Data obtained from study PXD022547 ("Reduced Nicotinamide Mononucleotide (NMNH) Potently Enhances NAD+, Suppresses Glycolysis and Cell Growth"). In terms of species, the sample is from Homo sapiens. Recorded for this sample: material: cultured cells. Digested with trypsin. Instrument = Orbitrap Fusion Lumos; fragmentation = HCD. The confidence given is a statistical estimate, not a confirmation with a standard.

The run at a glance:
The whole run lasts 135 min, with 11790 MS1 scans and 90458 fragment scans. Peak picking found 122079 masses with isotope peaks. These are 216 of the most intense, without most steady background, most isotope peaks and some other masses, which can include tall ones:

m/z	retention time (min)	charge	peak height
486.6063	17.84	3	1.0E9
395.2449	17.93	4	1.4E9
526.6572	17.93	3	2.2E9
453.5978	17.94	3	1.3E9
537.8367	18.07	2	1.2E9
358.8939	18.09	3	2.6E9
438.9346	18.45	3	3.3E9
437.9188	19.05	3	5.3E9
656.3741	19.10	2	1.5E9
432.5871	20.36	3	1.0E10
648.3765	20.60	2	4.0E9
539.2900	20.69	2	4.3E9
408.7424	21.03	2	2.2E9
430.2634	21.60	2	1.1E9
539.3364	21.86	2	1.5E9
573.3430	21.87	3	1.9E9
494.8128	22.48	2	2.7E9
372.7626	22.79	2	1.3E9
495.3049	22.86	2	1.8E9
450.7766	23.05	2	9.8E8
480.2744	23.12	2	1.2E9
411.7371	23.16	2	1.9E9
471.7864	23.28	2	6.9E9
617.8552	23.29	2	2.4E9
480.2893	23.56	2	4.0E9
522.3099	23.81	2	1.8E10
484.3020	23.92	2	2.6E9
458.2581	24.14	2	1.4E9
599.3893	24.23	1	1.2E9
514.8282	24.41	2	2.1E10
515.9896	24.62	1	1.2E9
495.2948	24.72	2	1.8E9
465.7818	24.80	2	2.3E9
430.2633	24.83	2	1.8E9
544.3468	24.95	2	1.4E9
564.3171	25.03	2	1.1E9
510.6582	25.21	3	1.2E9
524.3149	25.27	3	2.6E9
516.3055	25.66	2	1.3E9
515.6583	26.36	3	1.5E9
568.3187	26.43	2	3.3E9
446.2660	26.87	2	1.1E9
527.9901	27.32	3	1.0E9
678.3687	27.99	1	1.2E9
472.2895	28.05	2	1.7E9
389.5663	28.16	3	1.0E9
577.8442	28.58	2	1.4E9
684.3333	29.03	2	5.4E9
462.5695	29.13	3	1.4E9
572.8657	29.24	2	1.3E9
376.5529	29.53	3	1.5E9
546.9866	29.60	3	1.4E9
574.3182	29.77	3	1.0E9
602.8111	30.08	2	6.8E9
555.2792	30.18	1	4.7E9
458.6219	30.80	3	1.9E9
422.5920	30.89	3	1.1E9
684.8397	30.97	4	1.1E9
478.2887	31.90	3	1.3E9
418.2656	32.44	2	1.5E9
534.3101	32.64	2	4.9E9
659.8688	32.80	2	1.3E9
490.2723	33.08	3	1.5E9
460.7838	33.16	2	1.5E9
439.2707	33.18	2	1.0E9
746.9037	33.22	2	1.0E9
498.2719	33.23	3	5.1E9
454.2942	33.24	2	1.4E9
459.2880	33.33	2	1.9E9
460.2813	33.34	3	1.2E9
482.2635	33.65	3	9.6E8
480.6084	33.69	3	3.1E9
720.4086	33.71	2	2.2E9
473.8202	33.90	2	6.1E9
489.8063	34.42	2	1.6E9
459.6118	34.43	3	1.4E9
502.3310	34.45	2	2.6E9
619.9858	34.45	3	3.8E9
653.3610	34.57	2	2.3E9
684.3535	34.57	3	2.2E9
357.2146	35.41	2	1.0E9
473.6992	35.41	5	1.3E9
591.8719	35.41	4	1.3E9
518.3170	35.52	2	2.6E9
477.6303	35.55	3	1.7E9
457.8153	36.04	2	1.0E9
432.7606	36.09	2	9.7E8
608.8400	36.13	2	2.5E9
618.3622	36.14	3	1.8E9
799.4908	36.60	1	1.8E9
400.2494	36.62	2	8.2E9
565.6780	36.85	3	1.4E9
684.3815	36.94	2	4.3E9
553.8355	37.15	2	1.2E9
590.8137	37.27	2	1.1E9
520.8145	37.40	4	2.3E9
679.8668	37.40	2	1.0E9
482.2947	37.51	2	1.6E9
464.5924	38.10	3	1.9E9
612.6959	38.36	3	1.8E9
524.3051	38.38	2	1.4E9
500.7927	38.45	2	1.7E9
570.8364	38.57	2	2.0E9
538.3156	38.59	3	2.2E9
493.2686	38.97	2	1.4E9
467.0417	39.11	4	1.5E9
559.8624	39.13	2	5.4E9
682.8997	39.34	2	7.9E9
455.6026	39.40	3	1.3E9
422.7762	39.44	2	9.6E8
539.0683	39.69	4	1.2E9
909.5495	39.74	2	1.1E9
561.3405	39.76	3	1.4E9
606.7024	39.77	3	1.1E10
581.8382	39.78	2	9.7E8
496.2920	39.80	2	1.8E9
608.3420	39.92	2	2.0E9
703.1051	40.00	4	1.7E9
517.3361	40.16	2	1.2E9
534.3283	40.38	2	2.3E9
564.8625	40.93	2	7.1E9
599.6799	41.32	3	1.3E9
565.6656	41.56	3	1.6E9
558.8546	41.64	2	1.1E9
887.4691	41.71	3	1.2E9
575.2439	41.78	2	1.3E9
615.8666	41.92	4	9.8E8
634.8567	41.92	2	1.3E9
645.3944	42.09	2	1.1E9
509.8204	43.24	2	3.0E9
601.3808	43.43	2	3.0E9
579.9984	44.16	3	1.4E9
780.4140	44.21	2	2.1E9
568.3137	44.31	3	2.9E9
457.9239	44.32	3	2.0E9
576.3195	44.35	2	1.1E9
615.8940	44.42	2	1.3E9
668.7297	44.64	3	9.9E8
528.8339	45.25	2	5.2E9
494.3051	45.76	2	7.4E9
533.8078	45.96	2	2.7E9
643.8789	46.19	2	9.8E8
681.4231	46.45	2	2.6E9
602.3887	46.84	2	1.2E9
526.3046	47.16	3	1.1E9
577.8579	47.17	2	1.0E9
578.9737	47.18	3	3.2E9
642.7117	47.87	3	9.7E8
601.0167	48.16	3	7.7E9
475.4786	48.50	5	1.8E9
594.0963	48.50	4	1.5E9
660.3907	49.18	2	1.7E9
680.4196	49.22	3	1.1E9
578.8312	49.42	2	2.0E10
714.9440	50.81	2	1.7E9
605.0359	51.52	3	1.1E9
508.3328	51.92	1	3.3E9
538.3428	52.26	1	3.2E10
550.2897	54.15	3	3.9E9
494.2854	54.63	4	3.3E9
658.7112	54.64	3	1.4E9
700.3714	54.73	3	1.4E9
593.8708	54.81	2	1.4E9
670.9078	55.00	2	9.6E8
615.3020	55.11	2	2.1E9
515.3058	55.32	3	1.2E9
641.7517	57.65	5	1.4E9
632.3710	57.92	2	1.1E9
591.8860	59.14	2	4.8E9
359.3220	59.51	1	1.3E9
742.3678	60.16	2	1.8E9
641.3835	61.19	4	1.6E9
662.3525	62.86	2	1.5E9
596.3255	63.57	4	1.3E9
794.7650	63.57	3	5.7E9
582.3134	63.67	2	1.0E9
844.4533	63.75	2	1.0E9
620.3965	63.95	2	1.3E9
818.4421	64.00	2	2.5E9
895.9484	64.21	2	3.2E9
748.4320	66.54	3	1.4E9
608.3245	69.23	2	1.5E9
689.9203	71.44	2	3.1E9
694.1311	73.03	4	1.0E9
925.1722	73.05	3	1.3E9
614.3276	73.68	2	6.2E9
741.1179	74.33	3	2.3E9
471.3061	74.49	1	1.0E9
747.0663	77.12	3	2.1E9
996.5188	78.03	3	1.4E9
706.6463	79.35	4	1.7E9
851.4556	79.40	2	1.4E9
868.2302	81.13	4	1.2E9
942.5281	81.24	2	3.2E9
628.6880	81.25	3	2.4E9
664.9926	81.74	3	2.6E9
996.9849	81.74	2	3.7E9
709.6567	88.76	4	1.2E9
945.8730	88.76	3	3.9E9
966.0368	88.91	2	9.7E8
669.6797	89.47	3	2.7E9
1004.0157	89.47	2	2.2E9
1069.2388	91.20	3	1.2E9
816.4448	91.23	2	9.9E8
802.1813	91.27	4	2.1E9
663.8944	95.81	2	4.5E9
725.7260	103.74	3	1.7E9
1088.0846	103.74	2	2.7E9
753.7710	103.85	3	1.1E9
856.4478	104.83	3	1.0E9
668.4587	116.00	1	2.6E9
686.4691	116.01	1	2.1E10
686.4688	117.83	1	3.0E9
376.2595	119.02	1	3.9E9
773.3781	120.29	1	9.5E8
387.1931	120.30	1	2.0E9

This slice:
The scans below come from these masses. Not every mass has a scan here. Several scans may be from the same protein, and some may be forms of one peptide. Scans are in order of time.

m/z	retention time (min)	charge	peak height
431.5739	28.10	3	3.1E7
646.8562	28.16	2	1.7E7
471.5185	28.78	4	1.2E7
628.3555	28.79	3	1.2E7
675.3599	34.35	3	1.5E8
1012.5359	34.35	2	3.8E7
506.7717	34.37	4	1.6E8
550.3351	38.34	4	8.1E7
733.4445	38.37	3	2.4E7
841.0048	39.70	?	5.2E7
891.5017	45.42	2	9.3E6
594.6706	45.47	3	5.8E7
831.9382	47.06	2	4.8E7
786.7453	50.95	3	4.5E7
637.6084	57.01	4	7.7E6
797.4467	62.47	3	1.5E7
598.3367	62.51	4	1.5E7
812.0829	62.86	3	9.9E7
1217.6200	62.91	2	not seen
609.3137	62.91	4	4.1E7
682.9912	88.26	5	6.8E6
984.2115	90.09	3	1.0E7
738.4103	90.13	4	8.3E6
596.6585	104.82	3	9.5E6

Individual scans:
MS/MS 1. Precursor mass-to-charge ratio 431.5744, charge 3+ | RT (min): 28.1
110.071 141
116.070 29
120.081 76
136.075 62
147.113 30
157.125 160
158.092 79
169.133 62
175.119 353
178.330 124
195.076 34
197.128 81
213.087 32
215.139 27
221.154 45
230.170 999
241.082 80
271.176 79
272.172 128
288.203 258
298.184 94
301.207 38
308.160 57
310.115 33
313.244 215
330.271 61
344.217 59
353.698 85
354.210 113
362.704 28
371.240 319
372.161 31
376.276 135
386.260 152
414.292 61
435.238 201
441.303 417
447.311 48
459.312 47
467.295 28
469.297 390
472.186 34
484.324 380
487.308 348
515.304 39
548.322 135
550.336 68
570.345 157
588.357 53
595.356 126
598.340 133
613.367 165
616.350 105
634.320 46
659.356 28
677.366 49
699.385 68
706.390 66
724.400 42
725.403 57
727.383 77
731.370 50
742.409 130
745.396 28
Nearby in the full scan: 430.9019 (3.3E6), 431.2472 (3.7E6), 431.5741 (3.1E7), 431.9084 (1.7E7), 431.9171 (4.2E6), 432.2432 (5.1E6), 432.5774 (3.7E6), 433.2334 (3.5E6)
Identified fragments: 175.119 is y1+ +R; 288.203 is y2+ +L; 435.238 is y3+ +M(+15.99); 548.322 is y4+ +L; 677.366 is y5+ +E; 487.308 is b2+ +EK(+229.16); 616.350 is b3+ +E; 745.396 is b4+ +E; 158.092 is y1-NH3+; 271.176 is y2-NH3+; 371.240 is y3-CH4SO+; 484.324 is y4-CH4SO+; 613.367 is y5-CH4SO+; 659.356 is y5-H2O+; 742.409 is y6-CH4SO+; 469.297 is b2-H2O+; 598.340 is b3-H2O+; 727.383 is b4-H2O+; 459.312 is a2+; 588.357 is a3+; 230.170 is whole tag
Best candidate: EK(+229.16)EELM(+15.99)LR (prob. 0.99)
From: Ezrin (EZR, P15311)

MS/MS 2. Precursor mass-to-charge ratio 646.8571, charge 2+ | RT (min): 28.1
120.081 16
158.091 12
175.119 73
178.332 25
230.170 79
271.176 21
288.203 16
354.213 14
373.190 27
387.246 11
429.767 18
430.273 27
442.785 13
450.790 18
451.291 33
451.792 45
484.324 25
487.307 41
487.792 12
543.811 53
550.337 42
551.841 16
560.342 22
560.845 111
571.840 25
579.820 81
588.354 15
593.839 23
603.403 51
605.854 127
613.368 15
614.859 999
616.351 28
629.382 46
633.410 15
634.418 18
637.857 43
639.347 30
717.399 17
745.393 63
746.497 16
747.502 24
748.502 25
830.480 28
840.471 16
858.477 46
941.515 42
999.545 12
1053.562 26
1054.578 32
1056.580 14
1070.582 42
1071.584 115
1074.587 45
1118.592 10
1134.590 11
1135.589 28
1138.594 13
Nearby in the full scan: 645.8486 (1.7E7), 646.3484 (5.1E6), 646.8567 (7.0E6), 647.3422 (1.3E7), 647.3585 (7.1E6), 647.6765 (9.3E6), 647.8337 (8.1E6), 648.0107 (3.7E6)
The same neutral mass as scan 1, in a different charge state and at about the same time. The peaks in common include that scan's b2+, b3+, b4+, y1+ and y2+.
Identified fragments: 175.119 is y1+ +R; 288.203 is y2+ +L; 487.307 is b2+ +EK(+229.16); 616.351 is b3+ +E; 745.393 is b4+ +E; 858.477 is b5+ +L; 1118.592 is b7+ +M(+15.99)L; 158.091 is y1-NH3+; 271.176 is y2-NH3+; 484.324 is y4-CH4SO+; 613.368 is y5-CH4SO+; 840.471 is b5-H2O+; 941.515 is b6-CH4SO+; 588.354 is a3+; 717.399 is a4+; 830.480 is a5+; 614.859 is precursor-CH4SO++; 637.857 is precursor-H2O++; 230.170 is whole tag
Best candidate: EK(+229.16)EELM(+15.99)LR (prob. 0.85)
From: Ezrin (EZR, P15311)

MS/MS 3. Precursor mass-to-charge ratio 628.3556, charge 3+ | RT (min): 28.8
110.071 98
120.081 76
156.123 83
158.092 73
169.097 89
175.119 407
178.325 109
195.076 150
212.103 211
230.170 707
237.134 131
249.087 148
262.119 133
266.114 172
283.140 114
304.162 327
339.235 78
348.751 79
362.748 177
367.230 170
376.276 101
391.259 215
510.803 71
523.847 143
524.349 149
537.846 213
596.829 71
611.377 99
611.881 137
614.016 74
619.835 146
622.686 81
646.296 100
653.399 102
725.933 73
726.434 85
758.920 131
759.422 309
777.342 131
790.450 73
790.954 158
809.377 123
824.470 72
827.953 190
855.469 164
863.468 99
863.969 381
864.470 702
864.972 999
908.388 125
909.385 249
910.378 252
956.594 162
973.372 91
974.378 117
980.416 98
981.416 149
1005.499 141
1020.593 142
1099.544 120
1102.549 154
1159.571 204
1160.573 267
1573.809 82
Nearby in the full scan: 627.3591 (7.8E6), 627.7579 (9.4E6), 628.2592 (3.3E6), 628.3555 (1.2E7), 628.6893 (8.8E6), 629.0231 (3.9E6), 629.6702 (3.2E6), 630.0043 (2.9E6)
Identified fragments: 175.119 is y1+ +R; 304.162 is y2+ +E; 809.377 is y6+; 1005.499 is y8+ +PV; 1102.549 is y9+ +P; 1159.571 is y10+ +G; 758.920 is y11++ +K(+229.16); 367.230 is b1+ +(+229.16)-H; 362.748 is b2++ +K(+229.16); 391.259 is b3++ +G; 537.846 is b6++ +PPV; 611.377 is b7++ +F; 725.933 is b9++ +TQ; 790.450 is b10++ +E; 158.092 is y1-NH3+; 653.399 is b8-NH3++; 339.235 is a1+; 622.686 is precursor-NH3+++; 110.071 is H immonium; 120.081 is F immonium; 230.170 is whole tag; 611.881 is b7++ iso1; 726.434 is b9++ iso1; 1160.573 is y10+ iso1
Best candidate: (+229.16)-HK(+229.16)GPPVFTQEER (prob. 0.99)
From: Ethanolamine-phosphate cytidylyltransferase (PCYT2, Q99447)

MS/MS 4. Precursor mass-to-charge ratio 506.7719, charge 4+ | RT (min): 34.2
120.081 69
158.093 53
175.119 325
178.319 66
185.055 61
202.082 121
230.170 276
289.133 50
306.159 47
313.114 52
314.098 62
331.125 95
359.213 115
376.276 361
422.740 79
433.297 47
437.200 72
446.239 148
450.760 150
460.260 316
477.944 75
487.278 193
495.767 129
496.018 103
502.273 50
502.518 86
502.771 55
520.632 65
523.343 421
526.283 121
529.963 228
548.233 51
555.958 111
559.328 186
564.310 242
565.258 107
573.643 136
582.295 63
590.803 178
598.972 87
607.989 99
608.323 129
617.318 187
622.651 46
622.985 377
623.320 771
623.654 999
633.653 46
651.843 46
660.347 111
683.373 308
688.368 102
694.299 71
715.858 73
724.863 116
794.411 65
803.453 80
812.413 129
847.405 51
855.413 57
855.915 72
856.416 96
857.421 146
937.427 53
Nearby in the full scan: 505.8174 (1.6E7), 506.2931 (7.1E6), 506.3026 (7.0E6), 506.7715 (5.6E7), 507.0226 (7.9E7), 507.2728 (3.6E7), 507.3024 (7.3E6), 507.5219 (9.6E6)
Identified fragments: 175.119 is y1+ +R; 306.159 is y2+ +M; 437.200 is y3+ +M; 565.258 is y4+ +Q; 694.299 is y5+ +E; 526.283 is y6++ +K(+229.16); 590.803 is y7++ +E; 446.239 is y8+++ +R; 555.958 is y11+++ +TVE; 359.213 is b1+ +(+229.16)-E; 460.260 is b2+ +T; 559.328 is b3+ +V; 688.368 is b4+ +E; 422.740 is b5++ +R; 487.278 is b8+++ +EK(+229.16)E; 529.963 is b9+++ +Q; 573.643 is b10+++ +M; 617.318 is b11+++ +M; 158.093 is y1-NH3+; 289.133 is y2-NH3+; 548.233 is y4-NH3+; 582.295 is y7-NH3++; 660.347 is y8-NH3++; 724.863 is y9-NH3++; 502.273 is precursor-H2O++++; 502.518 is precursor-NH3++++; 230.170 is whole tag; 502.771 is precursor-NH3++++ iso1
Best candidate: (+229.16)-ETVEREK(+229.16)EQMMR (prob. 0.99)
From: Ezrin (EZR, P15311)

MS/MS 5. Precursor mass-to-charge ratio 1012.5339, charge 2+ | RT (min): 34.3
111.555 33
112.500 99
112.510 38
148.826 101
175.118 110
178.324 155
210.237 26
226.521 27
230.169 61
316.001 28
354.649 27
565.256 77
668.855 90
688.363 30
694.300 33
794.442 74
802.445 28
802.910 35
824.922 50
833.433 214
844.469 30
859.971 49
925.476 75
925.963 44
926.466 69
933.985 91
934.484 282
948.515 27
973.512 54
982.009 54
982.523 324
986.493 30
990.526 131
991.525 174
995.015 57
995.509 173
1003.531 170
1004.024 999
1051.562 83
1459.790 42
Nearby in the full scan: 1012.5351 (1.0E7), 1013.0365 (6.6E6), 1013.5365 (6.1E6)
The same neutral mass as scan 4, in a different charge state and at about the same time. The peaks in common include that scan's b4+, y1+, y4+ and y5+.
Identified fragments: 175.118 is y1+ +R; 565.256 is y4+ +QMM; 694.300 is y5+ +E; 1051.562 is y6+ +K(+229.16); 668.855 is y8++ +RE; 833.433 is y11++ +TVE; 688.363 is b4+; 844.469 is b5+ +R; 973.512 is b6+ +E; 1459.790 is b8+ +K(+229.16)E; 794.442 is b9++ +Q; 859.971 is b10++ +M; 925.476 is b11++ +M; 824.922 is y11-NH3++; 1003.531 is precursor-H2O++; 1004.024 is precursor-NH3++; 230.169 is whole tag
Best candidate: (+229.16)-ETVEREK(+229.16)EQMMR (prob. 0.99)
From: Ezrin (EZR, P15311)

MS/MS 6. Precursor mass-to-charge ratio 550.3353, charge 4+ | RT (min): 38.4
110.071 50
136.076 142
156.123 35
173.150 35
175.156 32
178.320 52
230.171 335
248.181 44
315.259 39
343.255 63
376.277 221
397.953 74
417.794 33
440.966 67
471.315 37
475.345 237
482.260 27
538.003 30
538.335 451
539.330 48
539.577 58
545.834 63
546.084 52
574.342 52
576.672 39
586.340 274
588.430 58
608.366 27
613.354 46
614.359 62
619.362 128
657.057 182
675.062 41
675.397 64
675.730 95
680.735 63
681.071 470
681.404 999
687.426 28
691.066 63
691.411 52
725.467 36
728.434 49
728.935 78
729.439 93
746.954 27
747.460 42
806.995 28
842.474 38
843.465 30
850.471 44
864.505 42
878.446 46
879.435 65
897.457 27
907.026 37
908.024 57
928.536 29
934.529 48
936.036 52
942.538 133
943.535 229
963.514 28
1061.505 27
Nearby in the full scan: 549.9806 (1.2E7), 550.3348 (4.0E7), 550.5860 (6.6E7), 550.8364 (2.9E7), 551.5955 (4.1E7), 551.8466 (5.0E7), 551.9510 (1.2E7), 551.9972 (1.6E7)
Identified fragments: 376.277 is y1+ +K(+229.16); 417.794 is y3++ +TK(+229.16); 397.953 is y4+++ +K(+229.16); 440.966 is y5+++ +E; 725.467 is y6++ +E; 806.995 is y7++ +Y; 538.335 is y7+++; 864.505 is y8++ +D; 576.672 is y8+++; 928.536 is y9++ +Q; 619.362 is y9+++; 343.255 is b1+ +(+229.16)-L; 471.315 is b2+ +Q; 586.340 is b3+ +D; 878.446 is b5+ +YE; 315.259 is a1+; 545.834 is precursor-H2O++++; 546.084 is precursor-NH3++++; 136.076 is Y immonium; 230.171 is whole tag
Best candidate: (+229.16)-LQDYEEK(+229.16)TK(+229.16)K(+229.16) (prob. 0.99)
From: Ezrin (EZR, P15311)

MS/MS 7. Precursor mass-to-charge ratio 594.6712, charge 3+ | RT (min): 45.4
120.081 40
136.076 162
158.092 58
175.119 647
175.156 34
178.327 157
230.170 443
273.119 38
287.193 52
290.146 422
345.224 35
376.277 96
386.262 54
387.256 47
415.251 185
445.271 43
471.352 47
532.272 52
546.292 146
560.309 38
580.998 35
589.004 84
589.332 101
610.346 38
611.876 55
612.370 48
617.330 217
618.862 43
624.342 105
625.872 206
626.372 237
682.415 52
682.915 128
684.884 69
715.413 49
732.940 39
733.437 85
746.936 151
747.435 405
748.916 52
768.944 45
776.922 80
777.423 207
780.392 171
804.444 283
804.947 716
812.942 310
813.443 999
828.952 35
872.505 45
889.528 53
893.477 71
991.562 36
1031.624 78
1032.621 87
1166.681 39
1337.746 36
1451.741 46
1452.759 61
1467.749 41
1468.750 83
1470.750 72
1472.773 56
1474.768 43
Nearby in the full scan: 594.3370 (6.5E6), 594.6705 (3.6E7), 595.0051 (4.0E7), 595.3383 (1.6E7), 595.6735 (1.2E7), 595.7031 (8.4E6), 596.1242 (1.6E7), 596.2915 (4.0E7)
Identified fragments: 175.119 is y1+ +R; 290.146 is y2+ +D; 532.272 is y4+ +LE; 889.528 is y5+ +K(+229.16); 445.271 is y5++; 618.862 is y8++ +AYI; 287.193 is b1+ +(+229.16)-G; 415.251 is b2+ +Q; 546.292 is b3+ +M; 617.330 is b4+ +A; 780.392 is b5+ +Y; 893.477 is b6+ +I; 625.872 is b7++ +K(+229.16); 682.415 is b8++ +L; 746.936 is b9++ +E; 804.444 is b10++ +D; 158.092 is y1-NH3+; 273.119 is y2-NH3+; 872.505 is y5-NH3+; 610.346 is y8-NH3++; 387.256 is a2+; 589.332 is a4+; 136.076 is Y immonium; 230.170 is whole tag; 626.372 is b7++ iso1
Best candidate: (+229.16)-GQMAYIK(+229.16)LEDR (prob. 0.99)
From: Adaptin ear-binding coat-associated protein 2 (NECAP2, Q9NVZ3)

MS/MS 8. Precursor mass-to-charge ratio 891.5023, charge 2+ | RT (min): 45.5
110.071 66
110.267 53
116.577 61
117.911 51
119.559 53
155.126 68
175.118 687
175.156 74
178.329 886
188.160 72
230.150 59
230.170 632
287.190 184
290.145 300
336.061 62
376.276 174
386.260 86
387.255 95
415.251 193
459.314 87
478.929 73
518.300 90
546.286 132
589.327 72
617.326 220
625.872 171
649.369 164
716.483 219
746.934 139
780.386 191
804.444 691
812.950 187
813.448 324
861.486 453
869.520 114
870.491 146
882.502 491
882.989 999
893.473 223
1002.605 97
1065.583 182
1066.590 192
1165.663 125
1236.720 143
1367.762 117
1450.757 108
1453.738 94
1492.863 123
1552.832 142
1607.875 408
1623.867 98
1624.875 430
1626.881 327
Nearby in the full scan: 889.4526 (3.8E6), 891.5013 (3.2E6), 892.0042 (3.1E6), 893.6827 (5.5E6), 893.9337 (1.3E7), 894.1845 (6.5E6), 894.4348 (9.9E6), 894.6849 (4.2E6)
Same neutral mass as scan 7, at another charge and at about the same time. Shared peaks include scan 7's b4+, b5+, b6+, b7++, b9++, b10++, y1+ and y2+.
Identified fragments: 175.118 is y1+ +R; 290.145 is y2+ +D; 1002.605 is y6+; 1165.663 is y7+ +Y; 1236.720 is y8+ +A; 1367.762 is y9+ +M; 287.190 is b1+ +(+229.16)-G; 415.251 is b2+ +Q; 546.286 is b3+ +M; 617.326 is b4+ +A; 780.386 is b5+ +Y; 893.473 is b6+ +I; 625.872 is b7++ +K(+229.16); 1492.863 is b9+ +LE; 746.934 is b9++; 1607.875 is b10+ +D; 804.444 is b10++; 387.255 is a2+; 518.300 is a3+; 589.327 is a4+; 882.502 is precursor-H2O++; 882.989 is precursor-NH3++; 230.170 is whole tag
Best candidate: (+229.16)-GQMAYIK(+229.16)LEDR (prob. 0.99)
From: Adaptin ear-binding coat-associated protein 2 (NECAP2, Q9NVZ3)

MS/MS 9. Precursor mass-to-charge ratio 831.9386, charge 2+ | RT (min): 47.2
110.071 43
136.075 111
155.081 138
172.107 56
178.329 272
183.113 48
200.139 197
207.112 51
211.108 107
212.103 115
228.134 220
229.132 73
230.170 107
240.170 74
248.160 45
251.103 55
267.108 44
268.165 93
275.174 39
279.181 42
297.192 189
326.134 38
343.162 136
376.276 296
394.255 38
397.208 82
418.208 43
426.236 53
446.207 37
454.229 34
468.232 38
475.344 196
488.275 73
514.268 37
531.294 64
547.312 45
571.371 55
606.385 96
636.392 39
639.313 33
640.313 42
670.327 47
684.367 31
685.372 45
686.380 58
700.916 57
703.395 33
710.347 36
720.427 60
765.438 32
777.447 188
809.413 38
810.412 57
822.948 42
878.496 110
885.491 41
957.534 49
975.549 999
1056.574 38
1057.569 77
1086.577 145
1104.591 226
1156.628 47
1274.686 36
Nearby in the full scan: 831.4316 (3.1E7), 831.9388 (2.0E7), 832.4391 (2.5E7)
Identified fragments: nothing assigned
Best candidate: not identified

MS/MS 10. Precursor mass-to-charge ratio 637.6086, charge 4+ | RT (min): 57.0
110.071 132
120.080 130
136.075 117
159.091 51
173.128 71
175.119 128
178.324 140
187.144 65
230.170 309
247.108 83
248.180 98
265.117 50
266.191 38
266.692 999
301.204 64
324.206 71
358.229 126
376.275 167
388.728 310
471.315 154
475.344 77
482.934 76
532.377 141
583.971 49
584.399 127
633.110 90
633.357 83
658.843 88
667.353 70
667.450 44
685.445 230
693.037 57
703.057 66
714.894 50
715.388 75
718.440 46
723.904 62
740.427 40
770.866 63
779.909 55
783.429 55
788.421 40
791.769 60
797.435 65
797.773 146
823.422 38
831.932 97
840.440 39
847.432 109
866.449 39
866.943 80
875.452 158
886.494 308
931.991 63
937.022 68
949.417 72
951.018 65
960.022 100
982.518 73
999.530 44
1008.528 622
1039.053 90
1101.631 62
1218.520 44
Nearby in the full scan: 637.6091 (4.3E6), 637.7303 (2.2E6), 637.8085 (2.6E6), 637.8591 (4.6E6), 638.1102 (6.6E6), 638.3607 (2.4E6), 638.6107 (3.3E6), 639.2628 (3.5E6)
Identified fragments: 175.119 is y1+ +R; 532.377 is y2+ +K(+229.16); 266.692 is y2++; 324.206 is y3++ +N(+0.98); 388.728 is y4++ +E; 667.353 is y9++; 723.904 is y10++ +L; 482.934 is y10+++; 788.421 is y11++ +E; 831.932 is y12++ +S; 875.452 is y13++ +S; 583.971 is y13+++; 931.991 is y14++ +L; 982.518 is y15++ +T; 1039.053 is y16++ +L; 693.037 is y16+++; 358.229 is b1+ +(+229.16)-Q; 471.315 is b2+ +L; 584.399 is b3+ +L; 685.445 is b4+ +T; 1101.631 is b8+; 886.494 is b14++; 951.018 is b15++ +E; 1008.528 is b16++ +N(+0.98); 791.769 is b17+++ +K(+229.16); 658.843 is y9-NH3++; 714.894 is y10-H2O++; 715.388 is y10-NH3++; 779.909 is y11-NH3++; 823.422 is y12-NH3++; 866.449 is y13-H2O++; 866.943 is y13-NH3++; 999.530 is b16-H2O++; 633.110 is precursor-H2O++++; 633.357 is precursor-NH3++++; 230.170 is whole tag
Best candidate: (+229.16)-QLLTLSSELSQARDEN(+0.98)K(+229.16)R (prob. 0.99)
From: Ezrin (EZR, P15311)

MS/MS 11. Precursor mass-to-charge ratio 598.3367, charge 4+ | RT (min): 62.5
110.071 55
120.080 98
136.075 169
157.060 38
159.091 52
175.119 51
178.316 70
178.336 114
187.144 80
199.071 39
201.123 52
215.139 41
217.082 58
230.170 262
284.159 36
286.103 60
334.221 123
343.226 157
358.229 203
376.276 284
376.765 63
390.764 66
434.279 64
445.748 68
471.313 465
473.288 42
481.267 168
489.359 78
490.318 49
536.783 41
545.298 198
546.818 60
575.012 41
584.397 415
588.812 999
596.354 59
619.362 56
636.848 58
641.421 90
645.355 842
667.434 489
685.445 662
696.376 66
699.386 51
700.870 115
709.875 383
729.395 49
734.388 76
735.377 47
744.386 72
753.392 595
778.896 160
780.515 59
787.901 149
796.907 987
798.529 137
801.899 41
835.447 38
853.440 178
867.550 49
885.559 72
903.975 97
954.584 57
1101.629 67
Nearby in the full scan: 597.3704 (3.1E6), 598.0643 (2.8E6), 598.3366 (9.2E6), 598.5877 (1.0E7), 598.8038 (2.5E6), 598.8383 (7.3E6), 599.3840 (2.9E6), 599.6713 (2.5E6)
Relative to scan 10, the neutral mass is about 157.09 Da lighter. Shared peaks include scan 10's b1+, b2+, b3+, b4+ and b8+. Moved by the same mass, divided by the ion's charge: that scan's y9++ to 588.812 (y8++ here), y10++ to 645.355 (y9++ here), y11++ to 709.875 (y10++ here), y12++ to 753.392 (y11++ here), y13++ to 796.907 (y12++ here).
Identified fragments: 376.276 is y1+ +K(+229.16); 490.318 is y2+ +N; 619.362 is y3+ +E; 734.388 is y4+ +D; 445.748 is y5++ +R; 481.267 is y6++ +A; 545.298 is y7++ +Q; 588.812 is y8++ +S; 645.355 is y9++ +L; 709.875 is y10++ +E; 753.392 is y11++ +S; 796.907 is y12++ +S; 903.975 is y14++ +TL; 358.229 is b1+ +(+229.16)-Q; 471.313 is b2+ +L; 584.397 is b3+ +L; 685.445 is b4+ +T; 798.529 is b5+ +L; 885.559 is b6+ +S; 1101.629 is b8+ +SE; 473.288 is y2-NH3+; 536.783 is y7-NH3++; 700.870 is y10-H2O++; 744.386 is y11-H2O++; 787.901 is y12-H2O++; 667.434 is b4-H2O+; 780.515 is b5-H2O+; 867.550 is b6-H2O+; 954.584 is b7-H2O+; 187.144 is int(LT-CO); 199.071 is int(SE-H2O); 201.123 is int(LS); 215.139 is int(LT); 217.082 is int(SE); 230.170 is whole tag
Best candidate: (+229.16)-QLLTLSSELSQARDENK(+229.16) (prob. 0.99)
From: Ezrin (EZR, P15311)

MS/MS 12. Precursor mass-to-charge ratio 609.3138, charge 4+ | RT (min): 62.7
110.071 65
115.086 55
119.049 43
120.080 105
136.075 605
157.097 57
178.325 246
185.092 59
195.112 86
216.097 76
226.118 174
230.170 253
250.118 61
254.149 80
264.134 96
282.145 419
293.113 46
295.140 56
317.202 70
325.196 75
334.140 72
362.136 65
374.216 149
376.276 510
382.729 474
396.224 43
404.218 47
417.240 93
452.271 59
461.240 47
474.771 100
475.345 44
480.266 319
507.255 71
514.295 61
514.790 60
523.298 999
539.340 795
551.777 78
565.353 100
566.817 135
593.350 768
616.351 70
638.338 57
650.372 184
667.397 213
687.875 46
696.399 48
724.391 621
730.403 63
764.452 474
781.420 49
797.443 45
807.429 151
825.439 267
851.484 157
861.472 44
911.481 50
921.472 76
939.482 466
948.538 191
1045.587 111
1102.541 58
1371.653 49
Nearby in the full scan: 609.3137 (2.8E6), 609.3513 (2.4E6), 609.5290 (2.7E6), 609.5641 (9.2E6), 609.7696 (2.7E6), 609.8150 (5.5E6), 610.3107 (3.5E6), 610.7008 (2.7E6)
Identified fragments: 376.276 is y1+ +K(+229.16); 539.340 is y2+ +Y; 667.397 is y3+ +Q; 764.452 is y4+ +P; 382.729 is y4++; 851.484 is y5+ +S; 948.538 is y6+ +P; 474.771 is y6++; 1045.587 is y7+ +P; 523.298 is y7++; 317.202 is b1+ +(+229.16)-S; 480.266 is b2+ +Y; 593.350 is b3+ +L; 724.391 is b4+ +M; 825.439 is b5+ +T; 939.482 is b6+ +N; 1102.541 is b7+ +Y; 650.372 is y3-NH3+; 374.216 is y4-NH3++; 417.240 is y5-H2O++; 514.295 is y7-H2O++; 514.790 is y7-NH3++; 807.429 is b5-H2O+; 921.472 is b6-H2O+; 1371.653 is b10-H2O+; 452.271 is a2+; 565.353 is a3+; 696.399 is a4+; 797.443 is a5+; 911.481 is a6+; 157.097 is int(PS-CO); 185.092 is int(PS); 195.112 is int(PP); 216.097 is int(TN); 226.118 is int(PQ); 264.134 is int(PPS-H2O); 282.145 is int(PPS); 293.113 is int(YE); 507.255 is int(PPSPQ); 136.075 is Y immonium; 230.170 is whole tag
Best candidate: (+229.16)-SYLMTNYESAPPSPQYK(+229.16) (prob. 0.99)
From: Gamma-glutamylcyclotransferase (GGCT, O75223)

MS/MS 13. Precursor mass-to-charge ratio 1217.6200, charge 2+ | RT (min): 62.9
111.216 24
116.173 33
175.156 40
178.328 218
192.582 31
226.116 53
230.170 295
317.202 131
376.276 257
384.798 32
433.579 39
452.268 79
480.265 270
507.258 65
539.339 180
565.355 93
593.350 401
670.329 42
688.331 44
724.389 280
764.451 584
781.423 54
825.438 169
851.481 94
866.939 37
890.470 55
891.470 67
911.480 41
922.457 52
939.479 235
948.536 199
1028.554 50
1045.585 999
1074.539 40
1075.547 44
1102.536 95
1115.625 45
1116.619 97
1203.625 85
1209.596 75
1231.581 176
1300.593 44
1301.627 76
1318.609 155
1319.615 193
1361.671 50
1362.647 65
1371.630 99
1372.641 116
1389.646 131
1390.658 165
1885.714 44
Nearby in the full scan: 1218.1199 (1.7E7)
Same neutral mass as scan 12, at another charge and at about the same time. The peaks in common include scan 12's b6+, b7+, y1+, y2+, y4+, y5+, y6+ and y7+.
Identified fragments: 376.276 is y1+ +K(+229.16); 539.339 is y2+ +Y; 764.451 is y4+ +PQ; 851.481 is y5+ +S; 948.536 is y6+ +P; 1045.585 is y7+ +P; 1116.619 is y8+ +A; 317.202 is b1+ +(+229.16)-S; 480.265 is b2+ +Y; 593.350 is b3+ +L; 724.389 is b4+ +M; 825.438 is b5+ +T; 939.479 is b6+ +N; 1102.536 is b7+ +Y; 1231.581 is b8+ +E; 1318.609 is b9+ +S; 1389.646 is b10+ +A; 1028.554 is y7-NH3+; 922.457 is b6-NH3+; 1300.593 is b9-H2O+; 1371.630 is b10-H2O+; 1372.641 is b10-NH3+; 452.268 is a2+; 565.355 is a3+; 911.480 is a6+; 226.116 is int(PQ); 507.258 is int(PPSPQ); 230.170 is whole tag; 1319.615 is b9+ iso1; 1390.658 is b10+ iso1
Best candidate: (+229.16)-SYLMTNYESAPPSPQYK(+229.16) (prob. 0.99)
From: Gamma-glutamylcyclotransferase (GGCT, O75223)

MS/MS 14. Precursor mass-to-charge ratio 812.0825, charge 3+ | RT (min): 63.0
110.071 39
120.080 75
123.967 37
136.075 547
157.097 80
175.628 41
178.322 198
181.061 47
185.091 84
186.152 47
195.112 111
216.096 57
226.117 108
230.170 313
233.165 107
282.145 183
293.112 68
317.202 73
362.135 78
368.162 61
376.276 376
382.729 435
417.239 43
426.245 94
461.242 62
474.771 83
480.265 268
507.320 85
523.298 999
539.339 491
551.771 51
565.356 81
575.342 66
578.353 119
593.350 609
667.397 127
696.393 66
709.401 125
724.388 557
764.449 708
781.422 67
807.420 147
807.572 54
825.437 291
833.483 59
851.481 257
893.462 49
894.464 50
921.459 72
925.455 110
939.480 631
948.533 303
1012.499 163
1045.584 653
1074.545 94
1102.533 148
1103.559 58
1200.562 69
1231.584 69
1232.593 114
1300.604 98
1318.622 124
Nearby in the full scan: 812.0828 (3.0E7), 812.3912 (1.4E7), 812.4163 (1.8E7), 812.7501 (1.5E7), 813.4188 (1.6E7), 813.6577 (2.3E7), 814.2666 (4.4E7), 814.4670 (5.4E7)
Same neutral mass as scan 13, at another charge and at about the same time. Recurring here: that scan's b8+, b9+, y1+, y2+, y4+, y5+, y6+ and y7+.
Identified fragments: 376.276 is y1+ +K(+229.16); 539.339 is y2+ +Y; 667.397 is y3+ +Q; 764.449 is y4+ +P; 382.729 is y4++; 851.481 is y5+ +S; 426.245 is y5++; 948.533 is y6+ +P; 474.771 is y6++; 1045.584 is y7+ +P; 523.298 is y7++; 921.459 is y14++; 317.202 is b1+ +(+229.16)-S; 480.265 is b2+ +Y; 593.350 is b3+ +L; 724.388 is b4+ +M; 825.437 is b5+ +T; 939.480 is b6+ +N; 1102.533 is b7+ +Y; 1231.584 is b8+ +E; 1318.622 is b9+ +S; 417.239 is y5-H2O++; 575.342 is b3-H2O+; 807.420 is b5-H2O+; 1300.604 is b9-H2O+; 565.356 is a3+; 696.393 is a4+; 1074.545 is a7+; 157.097 is int(PS-CO); 185.091 is int(PS); 195.112 is int(PP); 216.096 is int(TN); 226.117 is int(PQ); 282.145 is int(PPS); 293.112 is int(YE); 136.075 is Y immonium; 230.170 is whole tag
Best candidate: (+229.16)-SYLMTNYESAPPSPQYK(+229.16) (prob. 0.99)
From: Gamma-glutamylcyclotransferase (GGCT, O75223)

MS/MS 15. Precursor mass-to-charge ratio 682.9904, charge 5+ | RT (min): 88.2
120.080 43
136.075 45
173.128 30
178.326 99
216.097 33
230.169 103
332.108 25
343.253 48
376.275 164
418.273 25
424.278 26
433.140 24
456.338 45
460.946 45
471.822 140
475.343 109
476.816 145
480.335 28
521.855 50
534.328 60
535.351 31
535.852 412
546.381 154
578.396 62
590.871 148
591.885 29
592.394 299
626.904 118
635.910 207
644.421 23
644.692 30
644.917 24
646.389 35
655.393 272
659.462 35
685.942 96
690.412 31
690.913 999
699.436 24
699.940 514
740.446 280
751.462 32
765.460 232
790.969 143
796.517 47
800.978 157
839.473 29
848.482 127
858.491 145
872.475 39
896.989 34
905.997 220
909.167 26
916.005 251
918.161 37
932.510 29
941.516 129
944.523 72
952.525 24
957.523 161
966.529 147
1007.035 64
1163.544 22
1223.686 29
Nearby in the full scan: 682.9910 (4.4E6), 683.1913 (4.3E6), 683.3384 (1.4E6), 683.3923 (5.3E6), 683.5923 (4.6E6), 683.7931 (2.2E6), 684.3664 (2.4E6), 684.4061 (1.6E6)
Identified fragments: 376.275 is y1+ +K(+229.16); 475.343 is y2+ +V; 546.381 is y3+ +A; 659.462 is y4+ +L; 796.517 is y5+ +H; 476.816 is y6++ +R; 534.328 is y7++ +D; 590.871 is y8++ +L; 655.393 is y9++ +E; 690.913 is y10++ +A; 460.946 is y10+++; 740.446 is y11++ +V; 790.969 is y12++ +T; 848.482 is y13++ +D; 905.997 is y14++ +D; 941.516 is y15++ +A; 1007.035 is y16++ +M; 343.253 is b1+ +(+229.16)-L; 456.338 is b2+ +I; 471.822 is b4++ +EK(+229.16); 535.852 is b5++ +Q; 592.394 is b6++ +I; 635.910 is b7++ +S; 699.940 is b8++ +Q; 765.460 is b9++ +M; 800.978 is b10++ +A; 858.491 is b11++ +D; 916.005 is b12++ +D; 966.529 is b13++ +T; 872.475 is b19+++; 918.161 is b20+++ +H; 646.389 is y9-H2O++; 839.473 is y13-H2O++; 896.989 is y14-H2O++; 932.510 is y15-H2O++; 626.904 is b7-H2O++; 957.523 is b13-H2O++; 216.097 is int(SQ); 332.108 is int(DDT); 433.140 is int(MADD); 230.169 is whole tag
Best candidate: (+229.16)-LIEK(+229.16)QISQMADDTVAELDRHLAVK(+229.16) (prob. 0.99)
From: Ribosome-recycling factor, mitochondrial (MRRF, Q96E11)

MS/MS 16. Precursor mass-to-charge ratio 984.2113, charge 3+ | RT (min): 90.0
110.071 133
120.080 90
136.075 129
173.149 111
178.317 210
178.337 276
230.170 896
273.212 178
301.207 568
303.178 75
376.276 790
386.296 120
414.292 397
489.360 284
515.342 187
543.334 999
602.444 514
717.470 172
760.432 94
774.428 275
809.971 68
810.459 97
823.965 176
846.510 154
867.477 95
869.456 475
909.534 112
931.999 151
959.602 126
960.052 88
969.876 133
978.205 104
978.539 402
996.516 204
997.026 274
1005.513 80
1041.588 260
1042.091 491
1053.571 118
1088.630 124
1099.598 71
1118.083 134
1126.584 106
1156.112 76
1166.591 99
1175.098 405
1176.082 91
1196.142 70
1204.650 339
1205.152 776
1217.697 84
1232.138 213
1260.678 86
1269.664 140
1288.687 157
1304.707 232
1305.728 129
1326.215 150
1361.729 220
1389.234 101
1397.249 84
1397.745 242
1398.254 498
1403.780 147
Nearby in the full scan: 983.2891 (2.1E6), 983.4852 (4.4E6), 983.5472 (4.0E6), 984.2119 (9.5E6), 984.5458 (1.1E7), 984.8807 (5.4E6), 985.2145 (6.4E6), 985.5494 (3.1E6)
Identified fragments: 376.276 is y1+ +K(+229.16); 489.360 is y2+ +I; 602.444 is y3+ +I; 717.470 is y4+ +D; 846.510 is y5+ +E; 959.602 is y6+ +I; 1088.630 is y7+ +E; 1304.707 is y9+ +SE; 1403.780 is y10+ +V; 909.534 is y12++ +GK(+229.16); 960.052 is y13++ +T; 1041.588 is y14++ +Y; 1204.650 is y17++ +PND; 301.207 is b1+ +(+229.16)-A; 414.292 is b2+ +I; 543.334 is b3+ +E; 869.456 is b6+ +PND; 774.428 is b10++; 823.965 is b11++ +V; 867.477 is b12++ +S; 931.999 is b13++ +E; 996.516 is b14++ +E; 1175.098 is b17++ +IED; 1196.142 is y17-NH3++; 1166.591 is b17-NH3++; 273.212 is a1+; 386.296 is a2+; 515.342 is a3+; 978.205 is precursor-H2O+++; 978.539 is precursor-NH3+++; 136.075 is Y immonium; 230.170 is whole tag; 997.026 is b14++ iso1; 1042.091 is y14++ iso1; 1205.152 is y17++ iso1
Best candidate: (+229.16)-AIEPNDYTGK(+229.16)VSEEIEDIIK(+229.16) (prob. 0.99)
From: Gamma-glutamylcyclotransferase (GGCT, O75223)

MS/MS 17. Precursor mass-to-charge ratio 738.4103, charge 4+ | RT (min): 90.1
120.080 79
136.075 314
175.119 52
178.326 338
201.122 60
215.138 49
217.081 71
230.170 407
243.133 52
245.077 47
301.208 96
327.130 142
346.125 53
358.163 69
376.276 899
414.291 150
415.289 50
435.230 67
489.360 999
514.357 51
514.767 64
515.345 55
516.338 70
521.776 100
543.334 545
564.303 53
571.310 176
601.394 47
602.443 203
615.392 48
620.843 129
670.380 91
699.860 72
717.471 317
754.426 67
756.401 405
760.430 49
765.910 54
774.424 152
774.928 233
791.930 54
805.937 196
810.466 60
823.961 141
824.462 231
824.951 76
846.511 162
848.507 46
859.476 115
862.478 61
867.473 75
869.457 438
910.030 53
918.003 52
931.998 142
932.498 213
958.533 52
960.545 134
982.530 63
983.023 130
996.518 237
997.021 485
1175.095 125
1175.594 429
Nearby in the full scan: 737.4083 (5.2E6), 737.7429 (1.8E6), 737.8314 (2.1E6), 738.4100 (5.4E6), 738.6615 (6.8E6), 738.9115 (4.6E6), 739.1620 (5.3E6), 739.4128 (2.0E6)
Same neutral mass as scan 16, in a different charge state and at about the same time. Shared peaks include scan 16's b13++, b14++, b17++, y1+, y2+, y3+, y4+ and y5+.
Identified fragments: 376.276 is y1+ +K(+229.16); 489.360 is y2+ +I; 602.443 is y3+ +I; 717.471 is y4+ +D; 846.511 is y5+ +E; 301.208 is b1+ +(+229.16)-A; 414.291 is b2+ +I; 543.334 is b3+ +E; 754.426 is b5+ +PN; 869.457 is b6+ +D; 774.424 is b10++; 823.961 is b11++ +V; 867.473 is b12++ +S; 931.998 is b13++ +E; 996.518 is b14++ +E; 1175.095 is b17++ +IED; 765.910 is b10-NH3++; 215.138 is int(IE-CO); 217.081 is int(SE); 243.133 is int(IE); 245.077 is int(ED); 327.130 is int(PND); 346.125 is int(SEE); 358.163 is int(IED); 415.289 is int(GK(+229.16)); 514.357 is int(GK(+229.16)V); 516.338 is int(TGK(+229.16)); 136.075 is Y immonium; 230.170 is whole tag; 774.928 is b10++ iso1; 824.462 is b11++ iso1; 932.498 is b13++ iso1; 997.021 is b14++ iso1
Best candidate: (+229.16)-AIEPNDYTGK(+229.16)VSEEIEDIIK(+229.16) (prob. 0.99)
From: Gamma-glutamylcyclotransferase (GGCT, O75223)

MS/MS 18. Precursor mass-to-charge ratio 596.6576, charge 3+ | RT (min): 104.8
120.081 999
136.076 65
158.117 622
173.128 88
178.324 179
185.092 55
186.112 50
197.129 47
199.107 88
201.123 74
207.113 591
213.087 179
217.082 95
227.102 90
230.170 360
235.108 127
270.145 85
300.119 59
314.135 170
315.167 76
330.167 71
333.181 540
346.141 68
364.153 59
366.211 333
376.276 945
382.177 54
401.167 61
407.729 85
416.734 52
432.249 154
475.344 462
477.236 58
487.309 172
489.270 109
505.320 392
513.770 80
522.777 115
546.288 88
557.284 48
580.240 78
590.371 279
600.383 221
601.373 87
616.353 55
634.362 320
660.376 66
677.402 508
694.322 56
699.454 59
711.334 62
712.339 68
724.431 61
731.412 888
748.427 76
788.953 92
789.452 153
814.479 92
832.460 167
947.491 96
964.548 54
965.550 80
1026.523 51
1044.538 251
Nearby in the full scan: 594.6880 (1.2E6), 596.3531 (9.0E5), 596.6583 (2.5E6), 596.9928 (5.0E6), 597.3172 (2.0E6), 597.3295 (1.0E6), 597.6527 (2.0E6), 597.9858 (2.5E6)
Identified fragments: 376.276 is y1+ +K(+229.16); 475.344 is y2+ +V; 590.371 is y3+ +D; 677.402 is y4+ +S; 964.548 is y7+ +SSI; 235.108 is b2+ +SF; 382.177 is b3+ +F; 711.334 is b6+ +SEI; 580.240 is b5-H2O+; 207.113 is a2+; 330.167 is int(SEI); 346.141 is int(FSE-H2O); 364.153 is int(FSE); 477.236 is int(FSEI); 120.081 is F immonium; 230.170 is whole tag
Best candidate: SFFSEIISSISDVK(+229.16) (prob. 0.99)
From: Serine/threonine-protein phosphatase 2A 55 kDa regulatory subunit B alpha isoform (PPP2R2A, P63151) (or a close relative)

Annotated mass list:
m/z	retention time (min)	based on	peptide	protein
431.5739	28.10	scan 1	EK(+229.16)EELM(+15.99)LR	EZR
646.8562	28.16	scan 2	EK(+229.16)EELM(+15.99)LR	EZR
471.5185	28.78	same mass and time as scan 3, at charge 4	(+229.16)-HK(+229.16)GPPVFTQEER	PCYT2
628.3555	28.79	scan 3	(+229.16)-HK(+229.16)GPPVFTQEER	PCYT2
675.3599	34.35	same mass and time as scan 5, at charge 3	(+229.16)-ETVEREK(+229.16)EQMMR	EZR
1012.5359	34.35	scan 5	(+229.16)-ETVEREK(+229.16)EQMMR	EZR
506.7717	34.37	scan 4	(+229.16)-ETVEREK(+229.16)EQMMR	EZR
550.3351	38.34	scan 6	(+229.16)-LQDYEEK(+229.16)TK(+229.16)K(+229.16)	EZR
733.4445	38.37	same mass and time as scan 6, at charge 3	(+229.16)-LQDYEEK(+229.16)TK(+229.16)K(+229.16)	EZR
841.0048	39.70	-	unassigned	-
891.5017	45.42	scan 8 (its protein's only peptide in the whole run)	(+229.16)-GQMAYIK(+229.16)LEDR	NECAP2 (rests on one peptide)
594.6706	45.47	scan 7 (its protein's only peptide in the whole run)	(+229.16)-GQMAYIK(+229.16)LEDR	NECAP2 (rests on one peptide)
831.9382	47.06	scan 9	unassigned	-
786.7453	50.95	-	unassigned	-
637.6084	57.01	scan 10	(+229.16)-QLLTLSSELSQARDEN(+0.98)K(+229.16)R	EZR
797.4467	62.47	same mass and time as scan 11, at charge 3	(+229.16)-QLLTLSSELSQARDENK(+229.16)	EZR
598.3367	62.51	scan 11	(+229.16)-QLLTLSSELSQARDENK(+229.16)	EZR
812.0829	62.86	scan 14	(+229.16)-SYLMTNYESAPPSPQYK(+229.16)	GGCT
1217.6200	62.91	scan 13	(+229.16)-SYLMTNYESAPPSPQYK(+229.16)	GGCT
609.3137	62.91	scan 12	(+229.16)-SYLMTNYESAPPSPQYK(+229.16)	GGCT
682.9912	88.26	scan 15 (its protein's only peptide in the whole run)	(+229.16)-LIEK(+229.16)QISQMADDTVAELDRHLAVK(+229.16)	MRRF (rests on one peptide)
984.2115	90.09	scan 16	(+229.16)-AIEPNDYTGK(+229.16)VSEEIEDIIK(+229.16)	GGCT
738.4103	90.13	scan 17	(+229.16)-AIEPNDYTGK(+229.16)VSEEIEDIIK(+229.16)	GGCT
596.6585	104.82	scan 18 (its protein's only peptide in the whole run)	SFFSEIISSISDVK(+229.16)	PPP2R2A (or a close relative) (rests on one peptide)

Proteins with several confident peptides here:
- Scans 1, 2, 4, 5, 6, 10 and 11: 5 peptides of Ezrin (EZR, P15311). These scans cover residues 331-360 and 530-547 of its 586 residues.
- Scans 12, 13, 14, 16 and 17: 2 peptides of Gamma-glutamylcyclotransferase (GGCT, O75223). These scans cover residues 124-140 and 162-181 of its 188 residues.